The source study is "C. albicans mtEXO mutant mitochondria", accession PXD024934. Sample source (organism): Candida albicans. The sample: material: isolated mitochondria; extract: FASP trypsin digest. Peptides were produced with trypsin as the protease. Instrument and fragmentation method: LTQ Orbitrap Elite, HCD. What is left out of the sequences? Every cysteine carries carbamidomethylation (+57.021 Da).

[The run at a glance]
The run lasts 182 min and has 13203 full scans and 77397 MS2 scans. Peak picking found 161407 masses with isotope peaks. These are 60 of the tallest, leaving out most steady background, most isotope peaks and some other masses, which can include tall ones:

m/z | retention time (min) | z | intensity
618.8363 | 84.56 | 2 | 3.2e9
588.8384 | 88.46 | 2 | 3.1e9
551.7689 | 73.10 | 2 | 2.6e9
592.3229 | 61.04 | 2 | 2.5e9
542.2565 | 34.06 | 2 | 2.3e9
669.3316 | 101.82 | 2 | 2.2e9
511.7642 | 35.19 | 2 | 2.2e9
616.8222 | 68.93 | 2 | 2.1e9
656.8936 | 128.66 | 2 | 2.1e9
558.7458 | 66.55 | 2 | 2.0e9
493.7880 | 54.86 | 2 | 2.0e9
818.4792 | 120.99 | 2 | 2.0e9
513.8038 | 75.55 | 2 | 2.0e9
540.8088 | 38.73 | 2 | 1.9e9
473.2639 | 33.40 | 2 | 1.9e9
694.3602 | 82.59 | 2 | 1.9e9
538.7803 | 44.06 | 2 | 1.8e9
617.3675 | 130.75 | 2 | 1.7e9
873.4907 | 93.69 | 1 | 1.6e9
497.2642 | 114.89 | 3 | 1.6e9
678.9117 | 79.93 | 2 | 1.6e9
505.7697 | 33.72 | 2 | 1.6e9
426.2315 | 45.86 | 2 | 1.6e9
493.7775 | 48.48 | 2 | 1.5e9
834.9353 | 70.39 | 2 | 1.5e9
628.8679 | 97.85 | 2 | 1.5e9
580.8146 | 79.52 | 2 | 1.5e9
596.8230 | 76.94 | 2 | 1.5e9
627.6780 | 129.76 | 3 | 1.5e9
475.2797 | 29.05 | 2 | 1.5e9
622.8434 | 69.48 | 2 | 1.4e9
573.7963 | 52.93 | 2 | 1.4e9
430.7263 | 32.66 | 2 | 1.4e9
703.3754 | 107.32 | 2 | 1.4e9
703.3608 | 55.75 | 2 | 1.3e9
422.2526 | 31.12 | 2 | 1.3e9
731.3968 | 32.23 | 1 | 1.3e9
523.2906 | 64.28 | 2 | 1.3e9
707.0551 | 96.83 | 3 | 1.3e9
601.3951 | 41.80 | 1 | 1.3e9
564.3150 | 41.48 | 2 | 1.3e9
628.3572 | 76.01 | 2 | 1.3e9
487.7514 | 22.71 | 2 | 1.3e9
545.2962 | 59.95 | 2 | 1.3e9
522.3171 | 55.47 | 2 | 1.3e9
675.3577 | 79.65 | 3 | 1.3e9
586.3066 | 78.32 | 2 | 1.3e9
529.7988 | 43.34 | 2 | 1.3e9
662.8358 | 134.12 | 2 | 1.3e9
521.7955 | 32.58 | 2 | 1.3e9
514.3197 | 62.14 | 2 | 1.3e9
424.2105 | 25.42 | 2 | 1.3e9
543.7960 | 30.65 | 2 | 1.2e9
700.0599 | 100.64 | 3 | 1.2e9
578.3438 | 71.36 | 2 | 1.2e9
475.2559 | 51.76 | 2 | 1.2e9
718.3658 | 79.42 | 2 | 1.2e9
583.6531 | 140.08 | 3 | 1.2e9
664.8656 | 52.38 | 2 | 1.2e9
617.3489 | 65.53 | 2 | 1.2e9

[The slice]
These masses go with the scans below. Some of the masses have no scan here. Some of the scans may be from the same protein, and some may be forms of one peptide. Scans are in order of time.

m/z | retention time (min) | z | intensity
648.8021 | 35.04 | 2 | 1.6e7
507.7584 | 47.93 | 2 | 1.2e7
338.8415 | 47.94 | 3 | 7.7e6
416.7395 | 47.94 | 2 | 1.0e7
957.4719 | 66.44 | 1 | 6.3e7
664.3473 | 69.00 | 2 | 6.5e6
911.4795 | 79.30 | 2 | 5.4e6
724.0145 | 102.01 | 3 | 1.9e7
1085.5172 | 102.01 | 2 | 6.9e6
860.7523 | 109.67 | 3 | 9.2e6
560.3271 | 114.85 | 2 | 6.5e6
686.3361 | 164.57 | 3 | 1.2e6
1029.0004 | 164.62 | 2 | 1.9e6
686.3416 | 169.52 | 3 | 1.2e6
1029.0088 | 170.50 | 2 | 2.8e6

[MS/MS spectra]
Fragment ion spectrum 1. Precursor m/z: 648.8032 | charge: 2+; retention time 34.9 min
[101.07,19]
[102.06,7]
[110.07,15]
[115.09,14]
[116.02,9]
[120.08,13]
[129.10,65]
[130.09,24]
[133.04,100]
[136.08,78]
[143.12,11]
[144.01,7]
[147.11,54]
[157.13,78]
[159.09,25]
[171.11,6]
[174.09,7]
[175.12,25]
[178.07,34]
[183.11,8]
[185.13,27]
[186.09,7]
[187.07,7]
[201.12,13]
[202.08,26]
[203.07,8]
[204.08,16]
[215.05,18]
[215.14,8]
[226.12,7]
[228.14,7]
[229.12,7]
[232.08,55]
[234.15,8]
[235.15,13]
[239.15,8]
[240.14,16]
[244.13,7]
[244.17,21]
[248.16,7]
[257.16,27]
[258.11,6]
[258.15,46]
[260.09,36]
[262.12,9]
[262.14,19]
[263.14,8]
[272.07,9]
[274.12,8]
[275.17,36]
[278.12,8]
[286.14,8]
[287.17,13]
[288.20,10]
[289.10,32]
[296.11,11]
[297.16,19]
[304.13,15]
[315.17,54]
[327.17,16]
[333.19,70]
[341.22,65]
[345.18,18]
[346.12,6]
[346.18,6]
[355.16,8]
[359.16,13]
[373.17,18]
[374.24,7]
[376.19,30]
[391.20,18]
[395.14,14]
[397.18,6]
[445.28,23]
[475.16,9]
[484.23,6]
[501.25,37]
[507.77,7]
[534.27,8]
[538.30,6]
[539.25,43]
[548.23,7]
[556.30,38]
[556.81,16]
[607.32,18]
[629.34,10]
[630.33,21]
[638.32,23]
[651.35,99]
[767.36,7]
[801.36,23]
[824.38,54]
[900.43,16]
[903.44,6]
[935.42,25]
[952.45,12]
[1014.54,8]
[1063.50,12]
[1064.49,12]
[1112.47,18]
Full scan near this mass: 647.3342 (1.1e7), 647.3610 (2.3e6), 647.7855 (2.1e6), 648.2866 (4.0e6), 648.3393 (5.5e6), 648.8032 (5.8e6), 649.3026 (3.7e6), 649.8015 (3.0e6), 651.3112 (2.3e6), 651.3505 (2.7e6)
Putative IDs:
1) ALCQGEVYNDK [0.99]
From: Uncharacterized protein (CAALFM_C205980CA, A0A1D8PHJ4)
Interpreted peaks: 147.11 -> y1 +K, 262.14 -> y2 +D, 376.19 -> y3 +N, 539.25 -> y4 +Y, 638.32 -> y5 +V, 767.36 -> y6 +E, 824.38 -> y7 +G, 952.45 -> y8 +Q, 1112.47 -> y9 +C, 185.13 -> b2 +AL, 129.10 -> y1-H2O, 130.09 -> y1-NH3, 244.13 -> y2-H2O, 359.16 -> y3-NH3, 935.42 -> y8-NH3, 548.23 -> y9-NH3++, 157.13 -> a2, 286.14 -> internal-GEV, 346.12 -> internal-CQG, 475.16 -> internal-CQGE, 101.07 -> imm Q, 102.06 -> imm E, 133.04 -> imm C(cam), 136.08 -> imm Y
Likely co-fragmented peptide: ACYVNADCPPK [z=2] - 232.08 -> b2, 244.17 -> y2, 341.22 -> y3, 395.14 -> b3, 501.25 -> y4, 801.36 -> y7, 900.43 -> y8, 1063.50 -> y9

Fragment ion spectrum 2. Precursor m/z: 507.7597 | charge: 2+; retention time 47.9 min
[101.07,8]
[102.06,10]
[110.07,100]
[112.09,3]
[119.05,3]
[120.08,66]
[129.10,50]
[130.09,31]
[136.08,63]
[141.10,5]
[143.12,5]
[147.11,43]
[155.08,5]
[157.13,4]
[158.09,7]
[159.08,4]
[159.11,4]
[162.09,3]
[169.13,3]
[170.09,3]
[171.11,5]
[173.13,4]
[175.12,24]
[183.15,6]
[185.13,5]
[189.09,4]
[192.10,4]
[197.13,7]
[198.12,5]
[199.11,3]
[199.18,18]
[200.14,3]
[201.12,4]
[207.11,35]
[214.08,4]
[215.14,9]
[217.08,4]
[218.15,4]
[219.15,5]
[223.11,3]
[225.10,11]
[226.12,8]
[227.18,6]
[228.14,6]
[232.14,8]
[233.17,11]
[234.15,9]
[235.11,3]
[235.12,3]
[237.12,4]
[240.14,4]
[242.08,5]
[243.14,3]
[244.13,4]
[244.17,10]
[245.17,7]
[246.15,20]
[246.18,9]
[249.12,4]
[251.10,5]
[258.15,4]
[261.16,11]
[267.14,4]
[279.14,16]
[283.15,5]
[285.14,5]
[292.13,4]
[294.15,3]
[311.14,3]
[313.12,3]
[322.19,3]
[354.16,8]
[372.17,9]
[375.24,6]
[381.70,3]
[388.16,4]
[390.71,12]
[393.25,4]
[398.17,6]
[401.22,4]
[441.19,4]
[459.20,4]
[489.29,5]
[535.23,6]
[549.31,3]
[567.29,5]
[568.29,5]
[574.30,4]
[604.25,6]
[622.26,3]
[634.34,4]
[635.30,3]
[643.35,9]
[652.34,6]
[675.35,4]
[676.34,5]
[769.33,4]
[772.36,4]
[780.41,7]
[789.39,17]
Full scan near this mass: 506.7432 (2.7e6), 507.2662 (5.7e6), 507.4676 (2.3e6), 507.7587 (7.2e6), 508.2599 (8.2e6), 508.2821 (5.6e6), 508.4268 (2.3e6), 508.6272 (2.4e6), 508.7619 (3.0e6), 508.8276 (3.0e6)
Putative IDs:
1) SFHSYFVK [0.98]
From: Uncharacterized protein (CAALFM_C205980CA, A0A1D8PHJ4)
Interpreted peaks: 147.11 -> y1 +K, 246.18 -> y2 +V, 393.25 -> y3 +F, 643.35 -> y5 +SY, 780.41 -> y6 +H, 390.71 -> y6++, 235.11 -> b2 +SF, 372.17 -> b3 +H, 459.20 -> b4 +S, 622.26 -> b5 +Y, 769.33 -> b6 +F, 129.10 -> y1-H2O, 130.09 -> y1-NH3, 381.70 -> y6-H2O++, 354.16 -> b3-H2O, 441.19 -> b4-H2O, 604.25 -> b5-H2O, 207.11 -> a2, 223.11 -> internal-SY-CO, 225.10 -> internal-HS, 251.10 -> internal-SY, 283.15 -> internal-YF-CO, 285.14 -> internal-FH, 311.14 -> internal-YF, 388.16 -> internal-HSY, 398.17 -> internal-SYF, 535.23 -> internal-FHSY, 110.07 -> imm H, 120.08 -> imm F, 136.08 -> imm Y

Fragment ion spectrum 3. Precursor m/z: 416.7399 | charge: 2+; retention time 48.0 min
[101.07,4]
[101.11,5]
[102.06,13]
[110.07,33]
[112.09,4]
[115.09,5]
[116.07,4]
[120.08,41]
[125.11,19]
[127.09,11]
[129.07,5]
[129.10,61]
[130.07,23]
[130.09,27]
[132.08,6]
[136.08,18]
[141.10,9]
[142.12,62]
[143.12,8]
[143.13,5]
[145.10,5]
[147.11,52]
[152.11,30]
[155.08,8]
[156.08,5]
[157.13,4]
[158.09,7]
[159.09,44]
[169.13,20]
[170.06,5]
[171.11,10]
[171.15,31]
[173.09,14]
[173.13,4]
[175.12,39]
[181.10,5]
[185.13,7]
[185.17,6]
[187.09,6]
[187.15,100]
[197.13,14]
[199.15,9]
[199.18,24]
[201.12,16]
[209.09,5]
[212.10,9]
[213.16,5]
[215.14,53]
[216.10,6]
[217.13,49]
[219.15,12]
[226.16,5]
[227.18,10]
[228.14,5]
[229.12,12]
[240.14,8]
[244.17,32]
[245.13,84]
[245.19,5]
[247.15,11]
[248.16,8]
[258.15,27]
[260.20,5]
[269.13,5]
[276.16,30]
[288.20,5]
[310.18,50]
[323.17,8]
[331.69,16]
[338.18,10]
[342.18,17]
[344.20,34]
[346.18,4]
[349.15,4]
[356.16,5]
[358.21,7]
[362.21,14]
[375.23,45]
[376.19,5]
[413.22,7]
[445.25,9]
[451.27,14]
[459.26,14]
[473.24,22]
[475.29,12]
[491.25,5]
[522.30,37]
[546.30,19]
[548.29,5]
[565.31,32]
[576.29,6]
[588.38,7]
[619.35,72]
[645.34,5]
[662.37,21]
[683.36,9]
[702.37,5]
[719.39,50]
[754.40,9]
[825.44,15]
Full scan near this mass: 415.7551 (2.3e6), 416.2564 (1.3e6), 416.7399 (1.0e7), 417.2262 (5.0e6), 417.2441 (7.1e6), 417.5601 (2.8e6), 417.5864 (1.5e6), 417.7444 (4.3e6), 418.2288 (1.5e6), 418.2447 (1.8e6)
Putative IDs:
1) IGPNLYR [0.90]
From: Uncharacterized protein (CAALFM_C205980CA, A0A1D8PHJ4)
Interpreted peaks: 175.12 -> y1 +R, 338.18 -> y2 +Y, 451.27 -> y3 +L, 565.31 -> y4 +N, 662.37 -> y5 +P, 331.69 -> y5++, 719.39 -> y6 +G, 171.11 -> b2 +IG, 158.09 -> y1-NH3, 548.29 -> y4-NH3, 645.34 -> y5-NH3, 323.17 -> y5-NH3++, 702.37 -> y6-NH3, 143.12 -> a2, 112.09 -> imm R-NH3, 136.08 -> imm Y
Likely co-fragmented peptide: VVLIAAHGNSLR [z=3] - 199.15 -> b2, 288.20 -> y2, 546.30 -> y5, 683.36 -> y6, 754.40 -> y7, 825.44 -> y8

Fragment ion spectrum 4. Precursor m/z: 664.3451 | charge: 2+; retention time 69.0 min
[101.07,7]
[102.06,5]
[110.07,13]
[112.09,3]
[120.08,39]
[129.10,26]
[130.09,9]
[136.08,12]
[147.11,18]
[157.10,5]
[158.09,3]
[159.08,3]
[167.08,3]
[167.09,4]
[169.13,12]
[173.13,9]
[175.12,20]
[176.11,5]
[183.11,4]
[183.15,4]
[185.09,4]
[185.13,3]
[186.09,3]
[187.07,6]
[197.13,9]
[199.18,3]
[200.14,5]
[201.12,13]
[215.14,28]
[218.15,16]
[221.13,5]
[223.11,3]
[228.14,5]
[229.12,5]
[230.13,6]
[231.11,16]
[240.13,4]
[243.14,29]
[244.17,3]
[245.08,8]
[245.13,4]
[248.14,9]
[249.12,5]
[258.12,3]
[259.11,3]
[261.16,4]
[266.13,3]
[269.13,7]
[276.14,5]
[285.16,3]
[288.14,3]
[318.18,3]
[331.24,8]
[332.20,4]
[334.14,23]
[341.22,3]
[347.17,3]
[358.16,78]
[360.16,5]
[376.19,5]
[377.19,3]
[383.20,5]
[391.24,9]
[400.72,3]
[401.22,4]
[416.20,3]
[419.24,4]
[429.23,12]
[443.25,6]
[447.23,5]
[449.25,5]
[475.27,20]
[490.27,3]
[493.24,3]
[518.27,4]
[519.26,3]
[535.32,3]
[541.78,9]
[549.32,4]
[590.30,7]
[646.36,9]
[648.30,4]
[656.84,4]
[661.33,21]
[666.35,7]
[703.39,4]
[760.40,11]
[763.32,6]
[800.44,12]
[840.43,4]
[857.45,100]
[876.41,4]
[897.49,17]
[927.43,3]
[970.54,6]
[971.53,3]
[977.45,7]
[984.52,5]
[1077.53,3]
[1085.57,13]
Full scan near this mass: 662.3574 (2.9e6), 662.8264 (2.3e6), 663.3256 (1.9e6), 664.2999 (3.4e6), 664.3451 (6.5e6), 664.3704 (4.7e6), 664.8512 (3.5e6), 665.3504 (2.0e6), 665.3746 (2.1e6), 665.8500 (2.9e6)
Putative IDs:
1) LEDLPVADVNSR [0.90]
From: Uncharacterized protein (CAALFM_C205980CA, A0A1D8PHJ4)
Interpreted peaks: 175.12 -> y1 +R, 376.19 -> y3 +NS, 475.27 -> y4 +V, 590.30 -> y5 +D, 661.33 -> y6 +A, 760.40 -> y7 +V, 857.45 -> y8 +P, 429.23 -> y8++, 970.54 -> y9 +L, 1085.57 -> y10 +D, 243.14 -> b2 +LE, 358.16 -> b3 +D, 158.09 -> y1-NH3, 245.13 -> y2-NH3, 840.43 -> y8-NH3, 215.14 -> a2, 383.20 -> internal-PVAD, 102.06 -> imm E, 112.09 -> imm R-NH3

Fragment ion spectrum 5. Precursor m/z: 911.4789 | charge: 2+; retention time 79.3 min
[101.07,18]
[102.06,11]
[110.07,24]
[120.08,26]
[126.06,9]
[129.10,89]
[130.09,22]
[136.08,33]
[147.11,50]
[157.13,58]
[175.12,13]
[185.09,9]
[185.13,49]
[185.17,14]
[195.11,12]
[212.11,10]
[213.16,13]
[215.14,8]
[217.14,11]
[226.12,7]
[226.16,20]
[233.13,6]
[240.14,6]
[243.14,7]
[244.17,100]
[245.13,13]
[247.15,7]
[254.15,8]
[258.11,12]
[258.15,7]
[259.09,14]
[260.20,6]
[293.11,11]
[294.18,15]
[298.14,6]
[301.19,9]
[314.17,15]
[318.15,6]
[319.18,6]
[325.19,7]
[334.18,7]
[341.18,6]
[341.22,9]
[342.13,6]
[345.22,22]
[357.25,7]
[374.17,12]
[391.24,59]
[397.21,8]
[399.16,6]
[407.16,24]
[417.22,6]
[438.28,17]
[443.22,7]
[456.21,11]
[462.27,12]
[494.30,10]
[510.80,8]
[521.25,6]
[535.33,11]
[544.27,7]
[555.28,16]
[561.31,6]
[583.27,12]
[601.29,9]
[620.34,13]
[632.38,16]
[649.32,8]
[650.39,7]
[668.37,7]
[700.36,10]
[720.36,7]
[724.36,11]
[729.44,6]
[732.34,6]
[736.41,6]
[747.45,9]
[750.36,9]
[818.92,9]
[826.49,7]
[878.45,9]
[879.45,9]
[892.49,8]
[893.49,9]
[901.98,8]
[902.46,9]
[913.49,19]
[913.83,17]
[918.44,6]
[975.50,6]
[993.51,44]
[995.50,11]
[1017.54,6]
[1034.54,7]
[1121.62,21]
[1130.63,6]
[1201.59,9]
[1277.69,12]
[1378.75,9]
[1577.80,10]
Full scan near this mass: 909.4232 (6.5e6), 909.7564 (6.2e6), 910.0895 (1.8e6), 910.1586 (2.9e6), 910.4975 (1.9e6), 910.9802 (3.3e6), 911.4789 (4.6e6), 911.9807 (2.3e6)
Putative IDs:
1) AIEETGVKPFEFQTPK selected as M+1 [0.99]
From: Uncharacterized protein (CAALFM_C205980CA, A0A1D8PHJ4)
Interpreted peaks: 147.11 -> y1 +K, 244.17 -> y2 +P, 345.22 -> y3 +T, 620.34 -> y5 +FQ, 993.51 -> y8 +PFE, 1121.62 -> y9 +K, 561.31 -> y9++, 1277.69 -> y11 +GV, 1378.75 -> y12 +T, 818.92 -> y14++ +EE, 185.13 -> b2 +AI, 314.17 -> b3 +E, 443.22 -> b4 +E, 544.27 -> b5 +T, 601.29 -> b6 +G, 700.36 -> b7 +V, 1577.80 -> b14, 129.10 -> y1-H2O, 130.09 -> y1-NH3, 226.16 -> y2-H2O, 878.45 -> y7-H2O, 975.50 -> y8-H2O, 583.27 -> b6-H2O, 157.13 -> a2, 901.98 -> p-H2O++, 902.46 -> p-NH3++, 240.14 -> internal-TGV-H2O, 258.15 -> internal-TGV, 374.17 -> internal-PFE, 521.25 -> internal-PFEF, 101.07 -> imm Q, 102.06 -> imm E, 120.08 -> imm F, 879.45 -> y7-H2O M+1

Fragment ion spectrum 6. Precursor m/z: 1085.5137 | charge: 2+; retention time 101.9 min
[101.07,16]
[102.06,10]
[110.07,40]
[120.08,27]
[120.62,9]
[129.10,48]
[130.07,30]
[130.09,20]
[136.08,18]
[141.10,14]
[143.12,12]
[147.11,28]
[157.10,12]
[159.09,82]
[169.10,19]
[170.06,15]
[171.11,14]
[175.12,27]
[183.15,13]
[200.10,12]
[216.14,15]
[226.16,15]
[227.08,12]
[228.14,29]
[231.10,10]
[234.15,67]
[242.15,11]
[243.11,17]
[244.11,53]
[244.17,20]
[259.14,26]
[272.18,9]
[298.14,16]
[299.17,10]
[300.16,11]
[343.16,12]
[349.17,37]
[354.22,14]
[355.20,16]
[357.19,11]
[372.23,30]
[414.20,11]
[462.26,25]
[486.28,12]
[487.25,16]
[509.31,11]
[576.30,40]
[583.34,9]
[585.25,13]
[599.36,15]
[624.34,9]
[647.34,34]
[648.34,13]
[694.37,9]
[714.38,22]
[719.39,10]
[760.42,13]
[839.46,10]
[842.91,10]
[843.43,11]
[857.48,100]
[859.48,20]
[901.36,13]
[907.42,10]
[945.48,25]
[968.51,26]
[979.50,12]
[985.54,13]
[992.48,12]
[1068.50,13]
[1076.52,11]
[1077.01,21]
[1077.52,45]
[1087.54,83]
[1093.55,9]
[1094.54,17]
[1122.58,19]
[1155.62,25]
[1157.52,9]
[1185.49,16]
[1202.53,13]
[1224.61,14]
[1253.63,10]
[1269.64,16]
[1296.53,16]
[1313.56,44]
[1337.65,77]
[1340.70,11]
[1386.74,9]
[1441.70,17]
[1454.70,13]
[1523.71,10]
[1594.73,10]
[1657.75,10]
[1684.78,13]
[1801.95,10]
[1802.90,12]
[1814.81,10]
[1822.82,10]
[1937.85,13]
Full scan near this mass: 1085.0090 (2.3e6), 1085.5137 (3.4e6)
Putative IDs:
1) WGIENEGDFHQPLANLDSK [0.90]
From: Uncharacterized protein (CAALFM_C205980CA, A0A1D8PHJ4)
Interpreted peaks: 147.11 -> y1 +K, 234.15 -> y2 +S, 349.17 -> y3 +D, 462.26 -> y4 +L, 576.30 -> y5 +N, 647.34 -> y6 +A, 760.42 -> y7 +L, 857.48 -> y8 +P, 985.54 -> y9 +Q, 1122.58 -> y10 +H, 1269.64 -> y11 +F, 1441.70 -> y13 +GD, 1684.78 -> y15 +NE, 842.91 -> y15++, 907.42 -> y16++ +E, 992.48 -> y18++ +GI, 244.11 -> b2 +WG, 357.19 -> b3 +I, 901.36 -> b8, 1185.49 -> b10 +FH, 1313.56 -> b11 +Q, 1523.71 -> b13 +PL, 1594.73 -> b14 +A, 129.10 -> y1-H2O, 130.09 -> y1-NH3, 216.14 -> y2-H2O, 839.46 -> y8-H2O, 968.51 -> y9-NH3, 1296.53 -> b11-NH3, 1076.52 -> p-H2O++, 1077.01 -> p-NH3++, 143.12 -> internal-GI-CO, 171.11 -> internal-GI, 228.14 -> internal-NL, 299.17 -> internal-LAN, 300.16 -> internal-GIE, 343.16 -> internal-NLD, 414.20 -> internal-GIEN, 509.31 -> internal-PLANL, 624.34 -> internal-PLANLD, 101.07 -> imm Q, 102.06 -> imm E, 110.07 -> imm H, 120.08 -> imm F, 159.09 -> imm W, 1077.52 -> p-NH3++ M+1

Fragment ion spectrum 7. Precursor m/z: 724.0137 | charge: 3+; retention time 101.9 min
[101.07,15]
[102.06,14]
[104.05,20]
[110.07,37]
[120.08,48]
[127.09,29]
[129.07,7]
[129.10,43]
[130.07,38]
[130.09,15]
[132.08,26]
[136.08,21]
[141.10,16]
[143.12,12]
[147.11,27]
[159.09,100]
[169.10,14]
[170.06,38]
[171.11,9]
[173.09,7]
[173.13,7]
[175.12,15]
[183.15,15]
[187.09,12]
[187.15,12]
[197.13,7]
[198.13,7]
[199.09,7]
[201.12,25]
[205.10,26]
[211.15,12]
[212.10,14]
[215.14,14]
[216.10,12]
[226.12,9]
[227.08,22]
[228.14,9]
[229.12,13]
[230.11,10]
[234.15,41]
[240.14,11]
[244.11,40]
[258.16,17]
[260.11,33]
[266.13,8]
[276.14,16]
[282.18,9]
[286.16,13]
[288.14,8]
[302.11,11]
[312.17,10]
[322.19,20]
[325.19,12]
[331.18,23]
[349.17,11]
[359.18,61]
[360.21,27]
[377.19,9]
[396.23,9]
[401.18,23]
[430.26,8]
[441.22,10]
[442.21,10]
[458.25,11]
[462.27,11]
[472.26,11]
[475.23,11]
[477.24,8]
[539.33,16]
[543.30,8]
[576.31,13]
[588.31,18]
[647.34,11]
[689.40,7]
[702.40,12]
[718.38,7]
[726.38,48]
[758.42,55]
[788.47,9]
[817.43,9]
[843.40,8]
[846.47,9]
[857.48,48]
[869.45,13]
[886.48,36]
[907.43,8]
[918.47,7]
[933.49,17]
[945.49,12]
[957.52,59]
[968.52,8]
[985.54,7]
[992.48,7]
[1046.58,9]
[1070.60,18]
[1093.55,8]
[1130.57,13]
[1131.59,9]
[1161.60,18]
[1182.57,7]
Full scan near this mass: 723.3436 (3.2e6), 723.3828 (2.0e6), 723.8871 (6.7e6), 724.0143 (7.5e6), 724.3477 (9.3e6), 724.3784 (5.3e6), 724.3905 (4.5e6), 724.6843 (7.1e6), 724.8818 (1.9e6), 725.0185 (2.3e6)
Same neutral mass as scan 6, at another charge and at about the same time. Recurring here: that scan's y3, y4, y5, y6, y8, y9, y16++ and y18++.
Putative IDs:
1) WGIENEGDFHQPLANLDSK [0.99]
From: Uncharacterized protein (CAALFM_C205980CA, A0A1D8PHJ4)
Interpreted peaks: 147.11 -> y1 +K, 234.15 -> y2 +S, 349.17 -> y3 +D, 462.27 -> y4 +L, 576.31 -> y5 +N, 647.34 -> y6 +A, 857.48 -> y8 +PL, 985.54 -> y9 +Q, 907.43 -> y16++, 992.48 -> y18++ +GI, 244.11 -> b2 +WG, 129.10 -> y1-H2O, 130.09 -> y1-NH3, 968.52 -> y9-NH3, 282.18 -> internal-PLA, 396.23 -> internal-PLAN, 101.07 -> imm Q, 102.06 -> imm E, 110.07 -> imm H, 120.08 -> imm F, 159.09 -> imm W

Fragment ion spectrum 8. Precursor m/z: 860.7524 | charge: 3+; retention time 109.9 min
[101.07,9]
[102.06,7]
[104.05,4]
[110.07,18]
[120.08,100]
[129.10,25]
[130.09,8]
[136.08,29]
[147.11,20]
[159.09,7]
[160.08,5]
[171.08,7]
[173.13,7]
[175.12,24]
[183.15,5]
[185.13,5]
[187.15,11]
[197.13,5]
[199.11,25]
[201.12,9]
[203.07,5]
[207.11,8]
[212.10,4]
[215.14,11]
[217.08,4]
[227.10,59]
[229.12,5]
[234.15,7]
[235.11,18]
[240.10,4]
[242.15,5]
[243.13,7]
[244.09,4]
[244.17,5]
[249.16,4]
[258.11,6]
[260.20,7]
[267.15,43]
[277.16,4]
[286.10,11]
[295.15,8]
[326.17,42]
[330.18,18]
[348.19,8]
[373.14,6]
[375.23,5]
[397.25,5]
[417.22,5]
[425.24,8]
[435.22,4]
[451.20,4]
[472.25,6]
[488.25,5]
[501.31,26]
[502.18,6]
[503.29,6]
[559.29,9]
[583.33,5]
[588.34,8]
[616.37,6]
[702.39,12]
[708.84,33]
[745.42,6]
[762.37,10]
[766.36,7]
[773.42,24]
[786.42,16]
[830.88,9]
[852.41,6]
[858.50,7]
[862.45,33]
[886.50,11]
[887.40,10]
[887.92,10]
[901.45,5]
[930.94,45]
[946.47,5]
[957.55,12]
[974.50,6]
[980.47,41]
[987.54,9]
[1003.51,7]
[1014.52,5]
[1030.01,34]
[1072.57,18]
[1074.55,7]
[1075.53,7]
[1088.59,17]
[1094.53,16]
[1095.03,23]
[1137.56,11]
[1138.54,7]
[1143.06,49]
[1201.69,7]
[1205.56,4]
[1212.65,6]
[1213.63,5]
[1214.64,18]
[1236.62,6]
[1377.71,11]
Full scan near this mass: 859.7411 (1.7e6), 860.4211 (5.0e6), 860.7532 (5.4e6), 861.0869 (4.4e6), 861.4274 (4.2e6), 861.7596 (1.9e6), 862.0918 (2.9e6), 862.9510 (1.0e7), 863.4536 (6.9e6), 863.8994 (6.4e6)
Putative IDs:
1) FFPEVVSLEDTREEDNISPAER selected as M+1 [0.99]
From: Uncharacterized protein (CAALFM_C205980CA, A0A1D8PHJ4)
Interpreted peaks: 175.12 -> y1 +R, 559.29 -> y5, 786.42 -> y7 +NI, 901.45 -> y8 +D, 708.84 -> y12++, 766.36 -> y13++ +D, 830.88 -> y14++ +E, 930.94 -> y16++ +SL, 980.47 -> y17++ +V, 1030.01 -> y18++ +V, 1094.53 -> y19++ +E, 1143.06 -> y20++ +P, 762.37 -> y20+++, 295.15 -> b2 +FF, 1138.54 -> b20++, 267.15 -> a2, 326.17 -> internal-PEV, 425.24 -> internal-PEVV, 102.06 -> imm E, 120.08 -> imm F, 1095.03 -> y19++ M+1

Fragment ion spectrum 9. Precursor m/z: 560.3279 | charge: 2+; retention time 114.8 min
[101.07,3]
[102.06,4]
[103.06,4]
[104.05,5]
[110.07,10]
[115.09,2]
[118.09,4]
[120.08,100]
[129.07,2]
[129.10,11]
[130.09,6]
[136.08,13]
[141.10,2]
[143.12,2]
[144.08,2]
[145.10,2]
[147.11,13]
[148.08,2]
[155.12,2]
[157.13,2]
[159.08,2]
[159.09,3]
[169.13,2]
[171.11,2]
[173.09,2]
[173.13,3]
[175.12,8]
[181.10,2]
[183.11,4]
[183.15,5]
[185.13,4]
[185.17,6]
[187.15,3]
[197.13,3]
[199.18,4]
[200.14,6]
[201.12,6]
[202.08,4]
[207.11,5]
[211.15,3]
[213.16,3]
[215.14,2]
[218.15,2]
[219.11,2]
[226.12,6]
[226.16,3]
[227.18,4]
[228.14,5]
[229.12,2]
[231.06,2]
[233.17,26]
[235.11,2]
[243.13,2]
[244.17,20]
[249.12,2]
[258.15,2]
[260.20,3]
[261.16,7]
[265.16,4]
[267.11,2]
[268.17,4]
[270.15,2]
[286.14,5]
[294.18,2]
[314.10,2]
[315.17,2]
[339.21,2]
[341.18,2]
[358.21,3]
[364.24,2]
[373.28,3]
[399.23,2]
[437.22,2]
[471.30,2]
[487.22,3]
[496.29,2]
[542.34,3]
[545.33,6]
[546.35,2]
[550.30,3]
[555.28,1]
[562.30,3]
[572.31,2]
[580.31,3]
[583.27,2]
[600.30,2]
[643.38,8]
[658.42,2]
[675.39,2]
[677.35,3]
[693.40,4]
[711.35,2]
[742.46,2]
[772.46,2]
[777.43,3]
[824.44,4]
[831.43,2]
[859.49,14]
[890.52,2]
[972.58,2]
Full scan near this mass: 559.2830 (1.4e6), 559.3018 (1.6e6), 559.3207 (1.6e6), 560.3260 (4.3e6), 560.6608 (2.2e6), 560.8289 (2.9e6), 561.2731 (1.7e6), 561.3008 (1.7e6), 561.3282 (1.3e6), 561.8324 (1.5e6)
Putative IDs:
1) FLSNIGDLIK [0.99]
From: Tsc2p (TSC2, A0A1D8PMB6)
Interpreted peaks: 147.11 -> y1 +K, 260.20 -> y2 +I, 373.28 -> y3 +L, 545.33 -> y5 +GD, 658.42 -> y6 +I, 772.46 -> y7 +N, 859.49 -> y8 +S, 972.58 -> y9 +L, 261.16 -> b2 +FL, 129.10 -> y1-H2O, 130.09 -> y1-NH3, 233.17 -> a2, 286.14 -> internal-IGD, 315.17 -> internal-LSN, 120.08 -> imm F
Likely co-fragmented peptide: LLHESLMLVTALNPK [z=3] - 227.18 -> b2, 244.17 -> y2, 358.21 -> y3, 364.24 -> b3, 471.30 -> y4, 580.31 -> b5, 643.38 -> y6, 693.40 -> b6, 824.44 -> b7

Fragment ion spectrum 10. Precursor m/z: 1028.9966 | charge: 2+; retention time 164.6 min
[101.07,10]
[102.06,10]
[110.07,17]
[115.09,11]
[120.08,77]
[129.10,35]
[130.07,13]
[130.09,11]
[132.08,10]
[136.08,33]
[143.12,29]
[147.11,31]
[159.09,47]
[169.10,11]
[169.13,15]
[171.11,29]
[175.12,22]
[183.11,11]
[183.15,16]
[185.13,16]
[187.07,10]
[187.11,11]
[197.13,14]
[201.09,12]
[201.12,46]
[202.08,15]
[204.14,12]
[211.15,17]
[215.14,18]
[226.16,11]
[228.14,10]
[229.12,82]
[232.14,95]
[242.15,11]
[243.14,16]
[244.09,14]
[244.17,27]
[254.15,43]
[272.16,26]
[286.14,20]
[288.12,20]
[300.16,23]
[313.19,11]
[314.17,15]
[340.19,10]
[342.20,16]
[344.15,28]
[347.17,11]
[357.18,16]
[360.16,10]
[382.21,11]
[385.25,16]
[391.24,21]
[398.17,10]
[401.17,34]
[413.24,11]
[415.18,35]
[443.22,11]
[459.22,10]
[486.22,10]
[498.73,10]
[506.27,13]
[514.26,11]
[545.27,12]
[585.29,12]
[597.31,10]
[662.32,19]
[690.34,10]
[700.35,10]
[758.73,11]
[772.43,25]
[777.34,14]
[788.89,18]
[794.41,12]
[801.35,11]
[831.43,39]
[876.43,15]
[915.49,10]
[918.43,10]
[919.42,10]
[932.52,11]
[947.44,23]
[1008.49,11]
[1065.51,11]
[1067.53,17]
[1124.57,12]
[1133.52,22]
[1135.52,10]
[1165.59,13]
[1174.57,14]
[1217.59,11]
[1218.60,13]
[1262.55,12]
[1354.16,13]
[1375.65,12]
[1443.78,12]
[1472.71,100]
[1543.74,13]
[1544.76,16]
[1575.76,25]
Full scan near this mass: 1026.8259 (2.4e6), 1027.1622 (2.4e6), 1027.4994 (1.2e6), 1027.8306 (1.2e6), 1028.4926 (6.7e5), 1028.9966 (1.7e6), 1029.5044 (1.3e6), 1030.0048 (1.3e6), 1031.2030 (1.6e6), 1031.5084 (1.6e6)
Putative IDs:
1) AVDDLAPLEWAVDEVSN[Deamidated]GR [0.99]
From: Uncharacterized protein (CAALFM_C205980CA, A0A1D8PHJ4)
Interpreted peaks: 175.12 -> y1 +R, 232.14 -> y2 +G, 347.17 -> y3 +N[Deamidated], 662.32 -> y6 +EVS, 777.34 -> y7 +D, 947.44 -> y9 +AV, 1133.52 -> y10 +W, 1262.55 -> y11 +E, 1375.65 -> y12 +L, 1472.71 -> y13 +P, 1543.74 -> y14 +A, 171.11 -> b2 +AV, 286.14 -> b3 +D, 401.17 -> b4 +D, 514.26 -> b5 +L, 585.29 -> b6 +A, 143.12 -> a2, 300.16 -> internal-DLA, 340.19 -> internal-PLE, 344.15 -> internal-DDL, 415.18 -> internal-DDLA, 597.31 -> internal-PLEWA, 102.06 -> imm E, 159.09 -> imm W, 1544.76 -> y14 M+1

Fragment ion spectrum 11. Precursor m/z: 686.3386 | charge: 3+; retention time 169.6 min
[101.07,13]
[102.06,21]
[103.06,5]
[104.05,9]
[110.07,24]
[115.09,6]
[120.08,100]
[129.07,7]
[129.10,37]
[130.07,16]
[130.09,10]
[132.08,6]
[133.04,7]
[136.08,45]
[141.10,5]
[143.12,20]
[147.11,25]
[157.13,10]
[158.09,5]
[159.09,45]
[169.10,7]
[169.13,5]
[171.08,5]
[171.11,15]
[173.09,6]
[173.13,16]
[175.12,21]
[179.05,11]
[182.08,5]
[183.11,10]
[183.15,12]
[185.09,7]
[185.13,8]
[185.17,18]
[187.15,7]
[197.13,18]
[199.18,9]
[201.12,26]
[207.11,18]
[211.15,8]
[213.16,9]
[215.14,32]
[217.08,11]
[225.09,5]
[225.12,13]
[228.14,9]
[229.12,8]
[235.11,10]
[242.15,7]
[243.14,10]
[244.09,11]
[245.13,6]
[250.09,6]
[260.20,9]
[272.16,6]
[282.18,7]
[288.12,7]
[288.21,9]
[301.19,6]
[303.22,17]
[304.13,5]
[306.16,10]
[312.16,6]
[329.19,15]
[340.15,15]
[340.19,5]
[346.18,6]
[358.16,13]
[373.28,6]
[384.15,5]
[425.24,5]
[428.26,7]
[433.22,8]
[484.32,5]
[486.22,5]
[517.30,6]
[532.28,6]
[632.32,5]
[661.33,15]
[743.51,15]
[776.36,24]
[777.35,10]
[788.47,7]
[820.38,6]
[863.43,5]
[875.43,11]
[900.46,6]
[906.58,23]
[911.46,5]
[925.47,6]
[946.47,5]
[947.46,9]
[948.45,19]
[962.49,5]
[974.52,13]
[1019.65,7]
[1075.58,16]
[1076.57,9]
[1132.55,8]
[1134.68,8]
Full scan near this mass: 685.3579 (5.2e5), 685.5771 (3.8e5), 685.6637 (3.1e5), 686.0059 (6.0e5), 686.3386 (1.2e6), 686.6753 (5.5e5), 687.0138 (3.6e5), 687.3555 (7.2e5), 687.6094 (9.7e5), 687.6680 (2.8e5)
Putative IDs:
1) AVDDLAPLEWAVDEVSNGR selected as M+1 [0.98]
From: Uncharacterized protein (CAALFM_C205980CA, A0A1D8PHJ4)
Interpreted peaks: 175.12 -> y1 +R, 346.18 -> y3 +NG, 433.22 -> y4 +S, 532.28 -> y5 +V, 661.33 -> y6 +E, 776.36 -> y7 +D, 875.43 -> y8 +V, 946.47 -> y9 +A, 1132.55 -> y10 +W, 171.11 -> b2 +AV, 158.09 -> y1-NH3, 143.12 -> a2, 102.06 -> imm E, 159.09 -> imm W

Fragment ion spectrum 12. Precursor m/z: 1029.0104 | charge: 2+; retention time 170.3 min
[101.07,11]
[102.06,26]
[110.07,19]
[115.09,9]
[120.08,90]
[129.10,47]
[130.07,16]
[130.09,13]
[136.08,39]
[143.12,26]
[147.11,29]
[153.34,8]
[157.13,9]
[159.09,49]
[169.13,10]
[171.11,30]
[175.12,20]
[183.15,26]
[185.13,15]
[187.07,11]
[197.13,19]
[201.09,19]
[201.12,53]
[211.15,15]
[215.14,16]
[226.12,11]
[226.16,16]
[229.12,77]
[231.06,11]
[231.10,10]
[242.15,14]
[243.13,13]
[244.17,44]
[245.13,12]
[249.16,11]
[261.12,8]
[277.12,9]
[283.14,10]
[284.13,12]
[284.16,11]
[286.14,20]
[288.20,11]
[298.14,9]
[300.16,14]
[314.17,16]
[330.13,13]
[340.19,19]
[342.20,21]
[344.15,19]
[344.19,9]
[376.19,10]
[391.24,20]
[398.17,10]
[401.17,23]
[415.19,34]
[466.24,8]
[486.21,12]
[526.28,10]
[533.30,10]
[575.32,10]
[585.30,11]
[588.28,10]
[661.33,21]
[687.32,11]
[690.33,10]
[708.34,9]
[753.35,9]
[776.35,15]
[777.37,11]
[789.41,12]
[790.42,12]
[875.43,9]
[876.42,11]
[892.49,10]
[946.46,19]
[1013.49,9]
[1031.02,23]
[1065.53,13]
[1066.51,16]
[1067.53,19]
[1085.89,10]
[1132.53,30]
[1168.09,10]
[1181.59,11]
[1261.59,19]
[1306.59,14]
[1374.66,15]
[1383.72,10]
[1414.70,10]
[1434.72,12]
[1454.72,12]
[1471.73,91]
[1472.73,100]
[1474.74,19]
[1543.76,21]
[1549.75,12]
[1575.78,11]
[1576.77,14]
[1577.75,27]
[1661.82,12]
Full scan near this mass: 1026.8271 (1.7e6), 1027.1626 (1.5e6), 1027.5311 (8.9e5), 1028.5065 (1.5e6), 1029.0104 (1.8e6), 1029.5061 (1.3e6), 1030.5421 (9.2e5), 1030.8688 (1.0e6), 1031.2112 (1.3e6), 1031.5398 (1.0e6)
Putative IDs:
1) AVDDLAPLEWAVDEVSNGR selected as M+1 [0.99]
From: Uncharacterized protein (CAALFM_C205980CA, A0A1D8PHJ4)
Interpreted peaks: 175.12 -> y1 +R, 661.33 -> y6, 776.35 -> y7 +D, 875.43 -> y8 +V, 946.46 -> y9 +A, 1132.53 -> y10 +W, 1261.59 -> y11 +E, 1471.73 -> y13 +PL, 171.11 -> b2 +AV, 286.14 -> b3 +D, 401.17 -> b4 +D, 585.30 -> b6 +LA, 1181.59 -> b11, 143.12 -> a2, 300.16 -> internal-DLA, 330.13 -> internal-VDD, 340.19 -> internal-PLE, 415.19 -> internal-DDLA, 102.06 -> imm E, 159.09 -> imm W, 1472.73 -> y13 M+1

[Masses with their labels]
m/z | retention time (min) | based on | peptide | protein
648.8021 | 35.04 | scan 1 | ALCQGEVYNDK | Uncharacterized protein (A0A1D8PHJ4)
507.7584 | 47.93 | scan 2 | SFHSYFVK | Uncharacterized protein (A0A1D8PHJ4)
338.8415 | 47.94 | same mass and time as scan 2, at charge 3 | SFHSYFVK | Uncharacterized protein (A0A1D8PHJ4)
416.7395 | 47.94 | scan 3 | IGPNLYR | Uncharacterized protein (A0A1D8PHJ4)
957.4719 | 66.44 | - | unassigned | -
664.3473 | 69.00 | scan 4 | LEDLPVADVNSR | Uncharacterized protein (A0A1D8PHJ4)
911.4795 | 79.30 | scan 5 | AIEETGVKPFEFQTPK selected as M+1 | Uncharacterized protein (A0A1D8PHJ4)
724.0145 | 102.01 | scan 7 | WGIENEGDFHQPLANLDSK | Uncharacterized protein (A0A1D8PHJ4)
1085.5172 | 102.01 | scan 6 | WGIENEGDFHQPLANLDSK | Uncharacterized protein (A0A1D8PHJ4)
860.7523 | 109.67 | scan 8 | FFPEVVSLEDTREEDNISPAER selected as M+1 | Uncharacterized protein (A0A1D8PHJ4)
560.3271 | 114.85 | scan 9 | FLSNIGDLIK | TSC2
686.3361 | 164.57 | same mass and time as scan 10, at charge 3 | AVDDLAPLEWAVDEVSN[Deamidated]GR | Uncharacterized protein (A0A1D8PHJ4)
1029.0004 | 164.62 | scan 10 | AVDDLAPLEWAVDEVSN[Deamidated]GR | Uncharacterized protein (A0A1D8PHJ4)
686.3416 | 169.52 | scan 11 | AVDDLAPLEWAVDEVSNGR selected as M+1 | Uncharacterized protein (A0A1D8PHJ4)
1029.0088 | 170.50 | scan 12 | AVDDLAPLEWAVDEVSNGR selected as M+1 | Uncharacterized protein (A0A1D8PHJ4)

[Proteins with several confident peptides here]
- Scans 1, 2, 3, 4, 5, 6, 7, 8, 10, 11 and 12: 8 peptides of Uncharacterized protein (CAALFM_C205980CA, A0A1D8PHJ4). These scans cover residues 28-34, 74-100, 132-147, 156-167, 174-195, 203-221 and 292-302 of its 326 residues.